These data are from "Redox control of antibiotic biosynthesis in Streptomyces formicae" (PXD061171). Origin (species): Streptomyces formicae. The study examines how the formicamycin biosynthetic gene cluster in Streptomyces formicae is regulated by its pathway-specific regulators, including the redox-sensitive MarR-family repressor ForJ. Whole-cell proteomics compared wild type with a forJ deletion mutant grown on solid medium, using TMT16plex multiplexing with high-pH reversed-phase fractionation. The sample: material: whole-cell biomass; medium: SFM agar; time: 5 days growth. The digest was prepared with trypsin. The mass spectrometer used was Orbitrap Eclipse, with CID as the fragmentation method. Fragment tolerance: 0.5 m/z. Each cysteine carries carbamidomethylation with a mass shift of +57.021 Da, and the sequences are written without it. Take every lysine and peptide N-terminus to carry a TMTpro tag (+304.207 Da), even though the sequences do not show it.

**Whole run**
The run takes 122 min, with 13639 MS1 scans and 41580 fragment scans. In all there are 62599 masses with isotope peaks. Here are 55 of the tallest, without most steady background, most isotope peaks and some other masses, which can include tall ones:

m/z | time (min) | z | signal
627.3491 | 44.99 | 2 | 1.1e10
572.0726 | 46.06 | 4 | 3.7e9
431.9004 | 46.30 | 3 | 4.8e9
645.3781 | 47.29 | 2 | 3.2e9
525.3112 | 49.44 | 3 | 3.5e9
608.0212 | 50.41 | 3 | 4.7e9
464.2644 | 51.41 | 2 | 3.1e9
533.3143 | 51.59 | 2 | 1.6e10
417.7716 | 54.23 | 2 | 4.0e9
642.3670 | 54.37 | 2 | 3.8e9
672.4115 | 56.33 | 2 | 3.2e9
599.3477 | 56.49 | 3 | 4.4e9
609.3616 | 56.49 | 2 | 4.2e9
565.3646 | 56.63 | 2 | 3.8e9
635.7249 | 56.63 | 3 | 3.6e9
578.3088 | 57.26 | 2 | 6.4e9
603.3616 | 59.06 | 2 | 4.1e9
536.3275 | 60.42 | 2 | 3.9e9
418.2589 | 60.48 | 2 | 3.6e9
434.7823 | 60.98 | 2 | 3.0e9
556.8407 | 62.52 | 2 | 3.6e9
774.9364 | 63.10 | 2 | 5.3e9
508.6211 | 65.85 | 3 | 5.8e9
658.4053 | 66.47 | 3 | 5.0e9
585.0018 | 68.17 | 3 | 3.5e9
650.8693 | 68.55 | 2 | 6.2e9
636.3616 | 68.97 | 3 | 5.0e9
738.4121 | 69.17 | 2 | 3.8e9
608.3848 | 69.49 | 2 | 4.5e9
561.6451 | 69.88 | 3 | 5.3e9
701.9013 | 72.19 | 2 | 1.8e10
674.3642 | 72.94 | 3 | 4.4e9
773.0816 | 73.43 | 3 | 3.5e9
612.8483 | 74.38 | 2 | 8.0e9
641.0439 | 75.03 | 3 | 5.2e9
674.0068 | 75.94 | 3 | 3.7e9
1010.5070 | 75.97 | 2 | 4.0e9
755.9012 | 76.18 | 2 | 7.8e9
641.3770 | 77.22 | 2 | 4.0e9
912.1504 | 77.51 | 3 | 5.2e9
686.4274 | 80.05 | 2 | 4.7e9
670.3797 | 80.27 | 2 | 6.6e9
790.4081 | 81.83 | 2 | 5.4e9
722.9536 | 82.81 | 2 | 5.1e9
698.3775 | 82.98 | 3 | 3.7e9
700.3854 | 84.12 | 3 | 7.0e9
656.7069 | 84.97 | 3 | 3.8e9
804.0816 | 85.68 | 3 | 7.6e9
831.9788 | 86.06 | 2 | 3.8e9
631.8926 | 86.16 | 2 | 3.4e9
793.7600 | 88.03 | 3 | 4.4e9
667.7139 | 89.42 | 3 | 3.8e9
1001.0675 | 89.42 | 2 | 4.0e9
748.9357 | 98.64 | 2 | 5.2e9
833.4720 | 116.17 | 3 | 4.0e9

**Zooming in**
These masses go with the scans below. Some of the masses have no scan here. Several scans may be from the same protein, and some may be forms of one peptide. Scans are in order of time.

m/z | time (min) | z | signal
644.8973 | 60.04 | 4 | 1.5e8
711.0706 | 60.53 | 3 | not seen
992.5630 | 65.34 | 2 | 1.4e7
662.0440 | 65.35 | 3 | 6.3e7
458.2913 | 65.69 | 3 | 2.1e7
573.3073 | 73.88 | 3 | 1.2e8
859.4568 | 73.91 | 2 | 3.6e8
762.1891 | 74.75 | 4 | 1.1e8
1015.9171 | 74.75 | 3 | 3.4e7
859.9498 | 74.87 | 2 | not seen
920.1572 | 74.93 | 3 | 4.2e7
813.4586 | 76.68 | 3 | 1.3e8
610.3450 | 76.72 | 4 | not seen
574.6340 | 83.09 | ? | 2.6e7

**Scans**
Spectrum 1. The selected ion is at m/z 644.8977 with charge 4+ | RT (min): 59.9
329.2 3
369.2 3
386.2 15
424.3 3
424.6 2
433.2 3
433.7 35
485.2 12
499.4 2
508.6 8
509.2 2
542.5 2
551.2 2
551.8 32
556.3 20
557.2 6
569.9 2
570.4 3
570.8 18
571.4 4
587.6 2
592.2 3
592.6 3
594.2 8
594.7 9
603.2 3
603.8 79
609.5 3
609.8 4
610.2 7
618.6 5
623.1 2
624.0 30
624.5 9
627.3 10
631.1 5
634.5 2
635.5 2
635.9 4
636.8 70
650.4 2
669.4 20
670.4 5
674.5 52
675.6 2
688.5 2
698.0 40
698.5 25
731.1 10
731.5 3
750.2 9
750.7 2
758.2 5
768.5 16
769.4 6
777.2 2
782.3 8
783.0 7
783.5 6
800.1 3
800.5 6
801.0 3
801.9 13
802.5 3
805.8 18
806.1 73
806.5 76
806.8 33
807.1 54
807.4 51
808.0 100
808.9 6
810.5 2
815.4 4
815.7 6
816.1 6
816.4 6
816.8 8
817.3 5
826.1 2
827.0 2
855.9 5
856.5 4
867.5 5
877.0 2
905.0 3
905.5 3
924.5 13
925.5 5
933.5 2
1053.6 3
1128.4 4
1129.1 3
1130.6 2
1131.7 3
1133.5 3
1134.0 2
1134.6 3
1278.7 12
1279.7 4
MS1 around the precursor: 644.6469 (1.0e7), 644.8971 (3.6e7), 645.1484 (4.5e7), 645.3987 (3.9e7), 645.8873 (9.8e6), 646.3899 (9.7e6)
Suggested sequence: KEKPQEGVVLAVGPGR 99%
Protein: Co-chaperonin GroES (groES, A0A291QE72)
What each peak is:
- y3, 329.2
- y4, 386.2
- b2++, 433.7
- y5, 485.2
- y6, 556.3
- y6 13C, 557.2
- b8+++, 603.8
- b9+++, 636.8
- y7, 669.4
- y7 13C, 670.4
- b10+++, 674.5
- b4++, 698.5
- b12+++, 731.1
- b13+++, 750.2
- y8, 768.5
- y8 13C, 769.4
- y9, 867.5
- b8++, 905.0
- y10, 924.5
- y10 13C, 925.5
- y11, 1053.6
- y13, 1278.7
- y13 13C, 1279.7

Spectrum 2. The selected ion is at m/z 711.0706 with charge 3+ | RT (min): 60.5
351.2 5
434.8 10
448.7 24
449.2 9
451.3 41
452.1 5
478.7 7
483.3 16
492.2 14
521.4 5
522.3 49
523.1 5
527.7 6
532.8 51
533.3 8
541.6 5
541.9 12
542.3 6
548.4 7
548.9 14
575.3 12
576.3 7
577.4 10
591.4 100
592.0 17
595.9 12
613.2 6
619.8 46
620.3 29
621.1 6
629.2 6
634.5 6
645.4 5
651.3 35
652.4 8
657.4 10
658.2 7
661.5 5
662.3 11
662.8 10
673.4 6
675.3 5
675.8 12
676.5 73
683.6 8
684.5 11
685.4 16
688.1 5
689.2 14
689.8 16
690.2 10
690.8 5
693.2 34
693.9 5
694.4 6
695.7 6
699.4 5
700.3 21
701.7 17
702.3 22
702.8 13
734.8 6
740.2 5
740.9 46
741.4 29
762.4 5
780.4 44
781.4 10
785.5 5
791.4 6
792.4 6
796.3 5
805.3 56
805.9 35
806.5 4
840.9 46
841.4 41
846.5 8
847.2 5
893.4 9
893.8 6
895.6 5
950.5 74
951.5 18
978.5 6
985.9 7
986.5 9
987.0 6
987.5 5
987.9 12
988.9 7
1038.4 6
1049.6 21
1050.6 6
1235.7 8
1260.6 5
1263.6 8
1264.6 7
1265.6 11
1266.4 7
Suggested sequence: SGNHPVSVVGIEEAK 99%
Protein: Cholesterol esterase (KY5_5546, A0A291QGF0)
What each peak is:
- b6++, 448.7
- b2, 449.2
- y1, 451.3
- y1 13C, 452.1
- b7-H2O++, 483.3
- b7++, 492.2
- y2, 522.3
- b8-H2O++, 532.8
- b8++, 541.9
- y8++, 575.3
- b9++, 591.4
- b10++, 619.8
- y3, 651.3
- y3 13C, 652.4
- b11++, 676.5
- b4, 700.3
- b12++, 740.9
- y4-H2O, 762.4
- y4, 780.4
- y4 13C, 781.4
- b13++, 805.3
- b14++, 840.9
- y5, 893.4
- y6, 950.5
- y6 13C, 951.5
- y7, 1049.6
- y7 13C, 1050.6
- y9, 1235.7

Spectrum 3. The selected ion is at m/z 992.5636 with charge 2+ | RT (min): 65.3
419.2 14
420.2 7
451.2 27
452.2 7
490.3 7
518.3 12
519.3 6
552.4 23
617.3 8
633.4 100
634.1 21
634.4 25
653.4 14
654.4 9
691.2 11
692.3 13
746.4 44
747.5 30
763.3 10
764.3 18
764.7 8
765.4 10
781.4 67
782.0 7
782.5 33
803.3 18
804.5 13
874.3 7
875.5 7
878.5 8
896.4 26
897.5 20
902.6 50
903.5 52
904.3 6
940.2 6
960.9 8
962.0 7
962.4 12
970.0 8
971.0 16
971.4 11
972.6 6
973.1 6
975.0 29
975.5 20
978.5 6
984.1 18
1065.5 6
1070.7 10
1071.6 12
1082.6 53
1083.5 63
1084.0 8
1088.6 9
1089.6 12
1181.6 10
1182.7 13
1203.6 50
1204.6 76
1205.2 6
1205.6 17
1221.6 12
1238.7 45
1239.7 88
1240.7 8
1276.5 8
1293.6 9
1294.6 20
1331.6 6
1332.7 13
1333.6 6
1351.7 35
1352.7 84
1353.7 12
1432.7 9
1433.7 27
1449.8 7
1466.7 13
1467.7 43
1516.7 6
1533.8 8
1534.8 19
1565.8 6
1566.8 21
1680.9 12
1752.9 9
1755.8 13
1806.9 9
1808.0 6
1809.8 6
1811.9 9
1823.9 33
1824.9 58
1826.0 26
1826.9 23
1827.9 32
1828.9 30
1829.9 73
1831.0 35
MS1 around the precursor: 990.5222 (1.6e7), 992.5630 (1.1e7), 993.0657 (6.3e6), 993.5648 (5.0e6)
Suggested sequence: NVDIGVSVDQTTK 99%
Protein: Cholesterol esterase (KY5_5546, A0A291QGF0)
What each peak is:
- b1, 419.2
- y1, 451.2
- y1 13C, 452.2
- a2, 490.3
- b2, 518.3
- y2, 552.4
- b3, 633.4
- y3, 653.4
- b4, 746.4
- y4, 781.4
- b5, 803.3
- y5-H2O, 878.5
- y5, 896.4
- b6, 902.6
- y6-NH3, 978.5
- y7-NH3, 1065.5
- b8-NH3, 1071.6
- y7, 1082.6
- b8, 1088.6
- y8, 1181.6
- b9, 1203.6
- y9, 1238.7
- b10, 1331.6
- y10, 1351.7
- b11, 1432.7
- y11-NH3, 1449.8
- y11, 1466.7
- b12-NH3, 1516.7
- b12, 1533.8
- y12, 1565.8

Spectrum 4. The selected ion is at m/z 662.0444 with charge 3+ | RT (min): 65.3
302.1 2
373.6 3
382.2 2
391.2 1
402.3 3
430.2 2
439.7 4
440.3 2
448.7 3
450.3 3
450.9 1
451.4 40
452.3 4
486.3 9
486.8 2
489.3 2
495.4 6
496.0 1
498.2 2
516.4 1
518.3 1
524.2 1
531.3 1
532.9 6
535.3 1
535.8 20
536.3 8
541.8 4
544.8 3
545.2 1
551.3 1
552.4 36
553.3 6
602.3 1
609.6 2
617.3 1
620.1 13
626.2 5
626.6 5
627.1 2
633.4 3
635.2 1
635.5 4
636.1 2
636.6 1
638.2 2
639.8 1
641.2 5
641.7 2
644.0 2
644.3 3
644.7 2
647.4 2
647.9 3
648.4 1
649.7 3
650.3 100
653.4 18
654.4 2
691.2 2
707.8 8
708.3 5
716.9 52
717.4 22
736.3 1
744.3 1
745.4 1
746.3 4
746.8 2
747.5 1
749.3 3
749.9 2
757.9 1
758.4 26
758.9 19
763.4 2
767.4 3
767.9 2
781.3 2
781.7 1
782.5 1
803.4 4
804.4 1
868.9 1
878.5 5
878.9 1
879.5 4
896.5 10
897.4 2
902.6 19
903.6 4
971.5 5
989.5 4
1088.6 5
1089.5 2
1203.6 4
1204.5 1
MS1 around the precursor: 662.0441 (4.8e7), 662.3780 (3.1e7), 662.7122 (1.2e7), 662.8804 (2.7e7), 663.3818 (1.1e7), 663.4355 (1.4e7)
Same neutral mass as scan 3, at another charge and at about the same time. Recurring here: that scan's b5, b6, b8, b9, y1, y2, y3 and y5.
Suggested sequence: NVDIGVSVDQTTK 99%
Protein: Cholesterol esterase (KY5_5546, A0A291QGF0)
What each peak is:
- y5++, 448.7
- y1, 451.4
- y1 13C, 452.3
- b7-H2O++, 486.3
- b7++, 495.4
- y6++, 498.2
- b8-H2O++, 535.8
- y7++, 541.8
- b8++, 544.8
- y2, 552.4
- y2 13C, 553.3
- y9++, 620.1
- b3, 633.4
- y3, 653.4
- y3 13C, 654.4
- b11-H2O++, 707.8
- b11++, 716.9
- b12-H2O++, 758.4
- b12++, 767.4
- b5, 803.4
- b5 13C, 804.4
- y5-H2O, 878.5
- y5, 896.5
- y5 13C, 897.4
- b6, 902.6
- b6 13C, 903.6
- b7-H2O, 971.5
- b7, 989.5
- b8, 1088.6
- b8 13C, 1089.5
- b9, 1203.6
- b9 13C, 1204.5

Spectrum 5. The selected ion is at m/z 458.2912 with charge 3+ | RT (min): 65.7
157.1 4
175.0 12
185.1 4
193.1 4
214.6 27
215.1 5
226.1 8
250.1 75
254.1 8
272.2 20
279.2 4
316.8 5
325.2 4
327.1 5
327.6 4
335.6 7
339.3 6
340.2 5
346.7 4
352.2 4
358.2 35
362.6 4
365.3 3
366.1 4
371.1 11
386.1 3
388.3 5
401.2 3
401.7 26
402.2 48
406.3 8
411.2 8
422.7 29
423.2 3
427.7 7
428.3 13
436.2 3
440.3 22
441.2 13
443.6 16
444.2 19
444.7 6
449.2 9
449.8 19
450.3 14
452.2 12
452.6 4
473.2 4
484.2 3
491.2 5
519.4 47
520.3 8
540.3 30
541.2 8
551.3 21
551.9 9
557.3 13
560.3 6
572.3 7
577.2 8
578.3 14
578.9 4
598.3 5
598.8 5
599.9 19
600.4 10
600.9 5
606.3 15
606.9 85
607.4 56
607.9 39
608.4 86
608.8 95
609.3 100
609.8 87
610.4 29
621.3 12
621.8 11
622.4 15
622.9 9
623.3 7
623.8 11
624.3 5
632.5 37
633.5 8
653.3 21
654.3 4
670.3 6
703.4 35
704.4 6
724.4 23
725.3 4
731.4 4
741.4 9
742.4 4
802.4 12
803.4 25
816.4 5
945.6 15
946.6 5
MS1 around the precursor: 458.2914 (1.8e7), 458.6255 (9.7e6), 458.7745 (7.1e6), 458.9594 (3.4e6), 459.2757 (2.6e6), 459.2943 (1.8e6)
Suggested sequence: TLLALERPR 99%
Protein: Tetratricopeptide repeat family (KY5_6582, A0A291QIG9)
What each peak is:
- y1, 175.0
- y3++, 214.6
- y2, 272.2
- y4++, 279.2
- y6++, 371.1
- b1, 406.3
- y7++, 427.7
- y3, 428.3
- b2, 519.4
- b2 13C, 520.3
- b7++, 551.3
- y4, 557.3
- b8++, 599.9
- b3, 632.5
- b3 13C, 633.5
- y5, 670.3
- b4, 703.4
- b4 13C, 704.4
- y6, 741.4
- y6 13C, 742.4
- b5, 816.4
- b6, 945.6
- b6 13C, 946.6

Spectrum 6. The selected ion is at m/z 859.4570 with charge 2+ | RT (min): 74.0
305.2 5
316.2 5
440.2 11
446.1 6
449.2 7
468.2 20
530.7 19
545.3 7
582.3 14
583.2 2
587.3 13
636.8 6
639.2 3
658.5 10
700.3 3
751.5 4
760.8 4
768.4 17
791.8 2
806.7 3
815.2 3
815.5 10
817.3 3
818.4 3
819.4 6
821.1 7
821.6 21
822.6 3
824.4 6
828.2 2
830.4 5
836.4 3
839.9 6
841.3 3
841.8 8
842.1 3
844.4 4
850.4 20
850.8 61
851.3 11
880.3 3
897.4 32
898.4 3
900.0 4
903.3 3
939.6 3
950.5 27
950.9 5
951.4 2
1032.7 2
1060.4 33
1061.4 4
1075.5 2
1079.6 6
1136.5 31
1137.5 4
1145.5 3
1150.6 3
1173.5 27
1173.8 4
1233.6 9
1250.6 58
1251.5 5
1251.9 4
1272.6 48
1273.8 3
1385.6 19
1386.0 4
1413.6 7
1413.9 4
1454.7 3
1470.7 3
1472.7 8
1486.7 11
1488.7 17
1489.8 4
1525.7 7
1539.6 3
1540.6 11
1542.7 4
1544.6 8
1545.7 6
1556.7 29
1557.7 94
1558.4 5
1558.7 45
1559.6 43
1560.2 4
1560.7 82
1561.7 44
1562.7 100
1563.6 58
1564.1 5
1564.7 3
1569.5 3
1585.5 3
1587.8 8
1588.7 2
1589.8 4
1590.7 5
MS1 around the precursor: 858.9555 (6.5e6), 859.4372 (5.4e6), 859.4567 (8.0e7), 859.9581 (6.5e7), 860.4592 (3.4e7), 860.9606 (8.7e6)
Suggested sequence: YNGEEYLVLSAR 99%
Protein: Co-chaperonin GroES (groES, A0A291QE72)
What each peak is:
- y3-NH3, 316.2
- a1, 440.2
- y4, 446.1
- b1, 468.2
- y5, 545.3
- b2, 582.3
- b2 13C, 583.2
- b3, 639.2
- y6, 658.5
- b4, 768.4
- y7, 821.6
- y7 13C, 822.6
- p-H2O++, 850.8
- b5-NH3, 880.3
- b5, 897.4
- b5 13C, 898.4
- y8, 950.5
- b6, 1060.4
- y9, 1079.6
- y10, 1136.5
- y10 13C, 1137.5
- b7, 1173.5
- y11-NH3, 1233.6
- y11, 1250.6
- y11 13C, 1251.5
- b8, 1272.6
- b9, 1385.6
- b10-H2O, 1454.7
- b10, 1472.7
- b11-H2O, 1525.7

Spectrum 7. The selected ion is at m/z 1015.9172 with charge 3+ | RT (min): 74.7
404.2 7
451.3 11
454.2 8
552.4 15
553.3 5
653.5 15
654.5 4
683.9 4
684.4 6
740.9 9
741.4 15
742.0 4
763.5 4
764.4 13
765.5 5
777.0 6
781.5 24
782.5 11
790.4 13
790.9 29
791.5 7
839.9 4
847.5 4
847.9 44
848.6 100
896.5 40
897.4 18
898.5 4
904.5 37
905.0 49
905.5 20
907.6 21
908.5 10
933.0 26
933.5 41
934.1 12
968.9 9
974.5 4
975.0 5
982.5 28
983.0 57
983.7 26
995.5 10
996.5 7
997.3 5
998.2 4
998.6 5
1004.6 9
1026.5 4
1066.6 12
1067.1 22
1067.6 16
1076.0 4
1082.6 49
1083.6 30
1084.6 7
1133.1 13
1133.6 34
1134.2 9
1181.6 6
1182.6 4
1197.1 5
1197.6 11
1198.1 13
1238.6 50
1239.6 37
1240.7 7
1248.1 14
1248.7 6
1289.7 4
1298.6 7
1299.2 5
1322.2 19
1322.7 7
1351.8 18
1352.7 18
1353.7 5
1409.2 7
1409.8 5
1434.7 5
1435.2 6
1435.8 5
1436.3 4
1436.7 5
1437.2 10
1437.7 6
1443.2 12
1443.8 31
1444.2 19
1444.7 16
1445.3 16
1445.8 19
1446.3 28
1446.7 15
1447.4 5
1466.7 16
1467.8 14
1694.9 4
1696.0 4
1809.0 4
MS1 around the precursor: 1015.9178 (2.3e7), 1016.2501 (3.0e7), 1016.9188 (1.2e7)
Compared with scan 3, this peptide measures about 1061.62 Da heavier. Shared peaks include that scan's y3, y4, y5, y7, y8, y9, y10 and y11. Moved by the same mass: scan 3's b3 to 1694.9 (b10 here).
Suggested sequence: VAKPTFNNVDIGVSVDQTTK 99%
Protein: Cholesterol esterase (KY5_5546, A0A291QGF0)
What each peak is:
- b1, 404.2
- y1, 451.3
- b3++, 454.2
- y2, 552.4
- y2 13C, 553.3
- y3, 653.5
- y3 13C, 654.5
- b7++, 683.9
- b8++, 740.9
- y4-H2O, 763.5
- y4-NH3, 764.4
- y4-NH3 13C, 765.5
- y4, 781.5
- y4 13C, 782.5
- b9++, 790.4
- b10++, 847.9
- y5, 896.5
- b11++, 905.0
- b3, 907.6
- b3 13C, 908.5
- b12++, 933.5
- b13++, 983.0
- y6, 995.5
- y6 13C, 996.5
- b4, 1004.6
- b15-H2O++, 1066.6
- y7, 1082.6
- y7 13C, 1083.6
- b16++, 1133.6
- y8, 1181.6
- y8 13C, 1182.6
- b17++, 1197.6
- y9, 1238.6
- y9 13C, 1239.6
- b18++, 1248.1
- y19++, 1322.2
- y10, 1351.8
- y10 13C, 1352.7
- y11, 1466.7
- y11 13C, 1467.8
- b10, 1694.9
- b10 13C, 1696.0

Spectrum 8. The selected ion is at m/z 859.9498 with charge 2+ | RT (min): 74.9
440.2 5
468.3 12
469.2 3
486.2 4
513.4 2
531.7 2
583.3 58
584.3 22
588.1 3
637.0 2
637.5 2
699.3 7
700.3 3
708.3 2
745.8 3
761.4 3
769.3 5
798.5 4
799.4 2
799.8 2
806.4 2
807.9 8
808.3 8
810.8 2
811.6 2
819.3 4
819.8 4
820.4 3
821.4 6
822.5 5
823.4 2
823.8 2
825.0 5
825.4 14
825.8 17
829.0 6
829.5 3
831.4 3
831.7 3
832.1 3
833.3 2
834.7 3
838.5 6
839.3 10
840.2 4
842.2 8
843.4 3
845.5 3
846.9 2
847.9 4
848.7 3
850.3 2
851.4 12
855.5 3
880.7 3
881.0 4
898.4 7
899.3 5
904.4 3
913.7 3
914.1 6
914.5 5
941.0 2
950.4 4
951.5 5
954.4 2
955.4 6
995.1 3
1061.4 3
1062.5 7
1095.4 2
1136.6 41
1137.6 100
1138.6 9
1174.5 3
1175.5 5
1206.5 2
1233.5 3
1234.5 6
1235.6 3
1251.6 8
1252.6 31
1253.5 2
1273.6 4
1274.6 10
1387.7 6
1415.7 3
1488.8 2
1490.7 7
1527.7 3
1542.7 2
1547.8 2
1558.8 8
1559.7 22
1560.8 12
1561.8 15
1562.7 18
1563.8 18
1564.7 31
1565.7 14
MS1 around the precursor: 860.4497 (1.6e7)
Compared with scan 6, this peptide measures about 0.99 Da heavier. Shared peaks include that scan's b1, y7, y8 and y10.
Suggested sequence: YN[+0.9840]GEEYLVLSAR 99%
Protein: Co-chaperonin GroES (groES, A0A291QE72)
What each peak is:
- a1, 440.2
- b1, 468.3
- b1 13C, 469.2
- b2, 583.3
- b2 13C, 584.3
- b4, 769.3
- y7, 821.4
- b5, 898.4
- b5 13C, 899.3
- y8, 950.4
- y10, 1136.6
- b7, 1174.5
- y11-H2O, 1233.5
- y11, 1251.6
- b8, 1273.6
- b11-NH3, 1527.7

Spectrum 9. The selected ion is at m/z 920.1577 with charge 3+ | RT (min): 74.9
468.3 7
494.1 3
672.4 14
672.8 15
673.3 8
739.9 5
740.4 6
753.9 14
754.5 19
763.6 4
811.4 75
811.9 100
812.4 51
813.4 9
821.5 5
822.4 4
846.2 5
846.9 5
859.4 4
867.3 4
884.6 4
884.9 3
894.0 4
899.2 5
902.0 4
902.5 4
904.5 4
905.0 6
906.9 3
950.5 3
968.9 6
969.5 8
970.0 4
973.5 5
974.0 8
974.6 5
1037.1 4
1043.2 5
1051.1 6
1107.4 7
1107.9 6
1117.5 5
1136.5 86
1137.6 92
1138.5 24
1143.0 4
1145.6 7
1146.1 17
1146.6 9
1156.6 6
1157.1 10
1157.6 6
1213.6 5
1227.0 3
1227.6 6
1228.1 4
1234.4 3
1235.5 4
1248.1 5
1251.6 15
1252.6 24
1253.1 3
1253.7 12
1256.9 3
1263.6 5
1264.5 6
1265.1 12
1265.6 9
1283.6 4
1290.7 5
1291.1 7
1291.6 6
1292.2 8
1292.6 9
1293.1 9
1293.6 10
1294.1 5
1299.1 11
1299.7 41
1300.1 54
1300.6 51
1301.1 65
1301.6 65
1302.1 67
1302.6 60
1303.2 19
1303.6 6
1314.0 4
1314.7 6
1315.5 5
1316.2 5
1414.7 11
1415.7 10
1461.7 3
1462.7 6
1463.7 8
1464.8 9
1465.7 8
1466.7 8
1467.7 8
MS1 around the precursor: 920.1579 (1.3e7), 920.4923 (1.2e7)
Suggested sequence: YGGTEVKYN[+0.9840]GEEYLVLSAR with an M+1 precursor 65%
Protein: Co-chaperonin GroES (groES, A0A291QE72), if the peptide is right
What each peak is:
- b1, 468.3
- b7++, 672.8
- b8++, 753.9
- b9++, 811.9
- y7, 821.5
- b11++, 904.5
- y8, 950.5
- y14++, 973.5
- y10, 1136.5
- y18++, 1146.1
- b15++, 1157.1
- y11, 1251.6
- b18++, 1292.6
- y12, 1414.7
- y12 13C, 1415.7

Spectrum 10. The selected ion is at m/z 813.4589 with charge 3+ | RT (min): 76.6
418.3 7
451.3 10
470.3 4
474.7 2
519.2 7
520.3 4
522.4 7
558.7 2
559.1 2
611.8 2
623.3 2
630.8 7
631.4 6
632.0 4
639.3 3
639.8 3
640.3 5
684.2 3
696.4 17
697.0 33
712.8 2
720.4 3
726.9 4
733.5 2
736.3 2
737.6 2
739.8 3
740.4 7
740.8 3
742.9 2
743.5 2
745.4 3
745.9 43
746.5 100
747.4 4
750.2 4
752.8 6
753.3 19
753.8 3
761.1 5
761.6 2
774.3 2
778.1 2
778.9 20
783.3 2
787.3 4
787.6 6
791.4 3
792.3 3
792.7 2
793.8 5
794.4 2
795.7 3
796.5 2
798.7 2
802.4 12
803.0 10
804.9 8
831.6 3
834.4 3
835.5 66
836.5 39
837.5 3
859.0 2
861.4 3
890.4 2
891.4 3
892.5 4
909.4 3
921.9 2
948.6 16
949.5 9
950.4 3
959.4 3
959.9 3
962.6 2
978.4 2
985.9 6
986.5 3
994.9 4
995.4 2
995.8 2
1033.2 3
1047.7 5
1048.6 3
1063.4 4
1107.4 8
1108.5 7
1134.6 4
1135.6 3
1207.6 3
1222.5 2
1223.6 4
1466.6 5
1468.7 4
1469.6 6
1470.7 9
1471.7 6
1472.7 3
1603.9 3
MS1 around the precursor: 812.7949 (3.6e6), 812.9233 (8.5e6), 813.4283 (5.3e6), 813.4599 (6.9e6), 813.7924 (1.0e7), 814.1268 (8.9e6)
Suggested sequence: LDAEQTTASGLVIPDTAK 99%
Protein: Co-chaperonin GroES (groES, A0A291QE72)
What each peak is:
- b1, 418.3
- y1, 451.3
- y2, 522.4
- y3, 623.3
- b11++, 696.4
- y4-H2O, 720.4
- b4, 733.5
- b12++, 745.9
- b13++, 802.4
- y5, 835.5
- y5 13C, 836.5
- b5, 861.4
- y6, 948.6
- y6 13C, 949.5
- b6, 962.6
- y7, 1047.7
- y7 13C, 1048.6
- b8, 1134.6
- b8 13C, 1135.6
- b13, 1603.9

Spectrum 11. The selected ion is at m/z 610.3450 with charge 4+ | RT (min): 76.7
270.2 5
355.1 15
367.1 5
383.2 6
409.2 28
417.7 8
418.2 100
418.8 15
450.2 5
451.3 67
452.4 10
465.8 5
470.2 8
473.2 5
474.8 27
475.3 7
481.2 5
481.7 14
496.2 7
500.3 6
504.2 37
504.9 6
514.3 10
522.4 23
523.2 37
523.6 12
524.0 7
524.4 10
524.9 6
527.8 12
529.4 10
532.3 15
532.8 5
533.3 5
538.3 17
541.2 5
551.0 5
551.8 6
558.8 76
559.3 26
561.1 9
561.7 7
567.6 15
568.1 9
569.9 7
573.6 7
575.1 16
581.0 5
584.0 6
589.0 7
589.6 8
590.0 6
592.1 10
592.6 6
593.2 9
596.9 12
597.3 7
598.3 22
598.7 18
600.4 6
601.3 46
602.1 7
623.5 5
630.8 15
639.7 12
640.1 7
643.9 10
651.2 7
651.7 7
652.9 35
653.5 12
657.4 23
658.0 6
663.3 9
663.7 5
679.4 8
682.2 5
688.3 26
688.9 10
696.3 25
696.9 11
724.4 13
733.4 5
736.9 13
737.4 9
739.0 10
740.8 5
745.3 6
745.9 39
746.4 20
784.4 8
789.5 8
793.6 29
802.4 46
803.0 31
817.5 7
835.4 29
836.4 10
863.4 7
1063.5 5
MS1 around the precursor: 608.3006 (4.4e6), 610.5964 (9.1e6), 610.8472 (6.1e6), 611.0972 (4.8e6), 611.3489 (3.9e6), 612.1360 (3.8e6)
Same neutral mass as scan 10, in a different charge state and at about the same time. The peaks in common include scan 10's b4, b11++, b12++, b13++, y1, y2, y3 and y5.
Suggested sequence: LDAEQTTASGLVIPDTAK 99%
Protein: Co-chaperonin GroES (groES, A0A291QE72)
What each peak is:
- b1, 418.2
- y1, 451.3
- y1 13C, 452.4
- y6++, 474.8
- y2-H2O, 504.2
- y2, 522.4
- y3, 623.5
- y10++, 652.9
- y11++, 688.3
- b11++, 696.3
- b4, 733.4
- y12++, 739.0
- b12++, 745.9
- y13++, 789.5
- b13-H2O++, 793.6
- b13++, 802.4
- y5-H2O, 817.5
- y5, 835.4
- y5 13C, 836.4
- b7, 1063.5

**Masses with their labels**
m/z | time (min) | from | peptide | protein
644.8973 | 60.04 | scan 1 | KEKPQEGVVLAVGPGR | groES
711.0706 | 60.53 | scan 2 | SGNHPVSVVGIEEAK | Cholesterol esterase (A0A291QGF0)
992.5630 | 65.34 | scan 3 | NVDIGVSVDQTTK | Cholesterol esterase (A0A291QGF0)
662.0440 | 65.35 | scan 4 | NVDIGVSVDQTTK | Cholesterol esterase (A0A291QGF0)
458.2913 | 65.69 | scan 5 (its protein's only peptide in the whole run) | TLLALERPR | Tetratricopeptide repeat family (A0A291QIG9) (rests on one peptide)
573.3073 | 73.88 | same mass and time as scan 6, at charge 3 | YNGEEYLVLSAR | groES
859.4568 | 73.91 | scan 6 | YNGEEYLVLSAR | groES
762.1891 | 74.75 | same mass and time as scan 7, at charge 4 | VAKPTFNNVDIGVSVDQTTK | Cholesterol esterase (A0A291QGF0)
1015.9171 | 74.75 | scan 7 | VAKPTFNNVDIGVSVDQTTK | Cholesterol esterase (A0A291QGF0)
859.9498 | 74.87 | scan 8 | YN[+0.9840]GEEYLVLSAR | groES
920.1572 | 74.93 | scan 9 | YGGTEVKYN[+0.9840]GEEYLVLSAR with an M+1 precursor (uncertain) | groES, if the peptide is right
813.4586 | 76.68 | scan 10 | LDAEQTTASGLVIPDTAK | groES
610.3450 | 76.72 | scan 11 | LDAEQTTASGLVIPDTAK | groES
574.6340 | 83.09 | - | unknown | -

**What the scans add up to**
- Scans 1, 6, 8, 10 and 11: 3 peptides of Co-chaperonin GroES (groES, A0A291QE72). These scans cover residues 22-54 and 83-94 of its 102 residues. Scan 9 may belong here too.
- Scans 2, 3, 4 and 7: 3 peptides of Cholesterol esterase (KY5_5546, A0A291QGF0). These scans cover residues 71-85 and 131-150 of its 206 residues.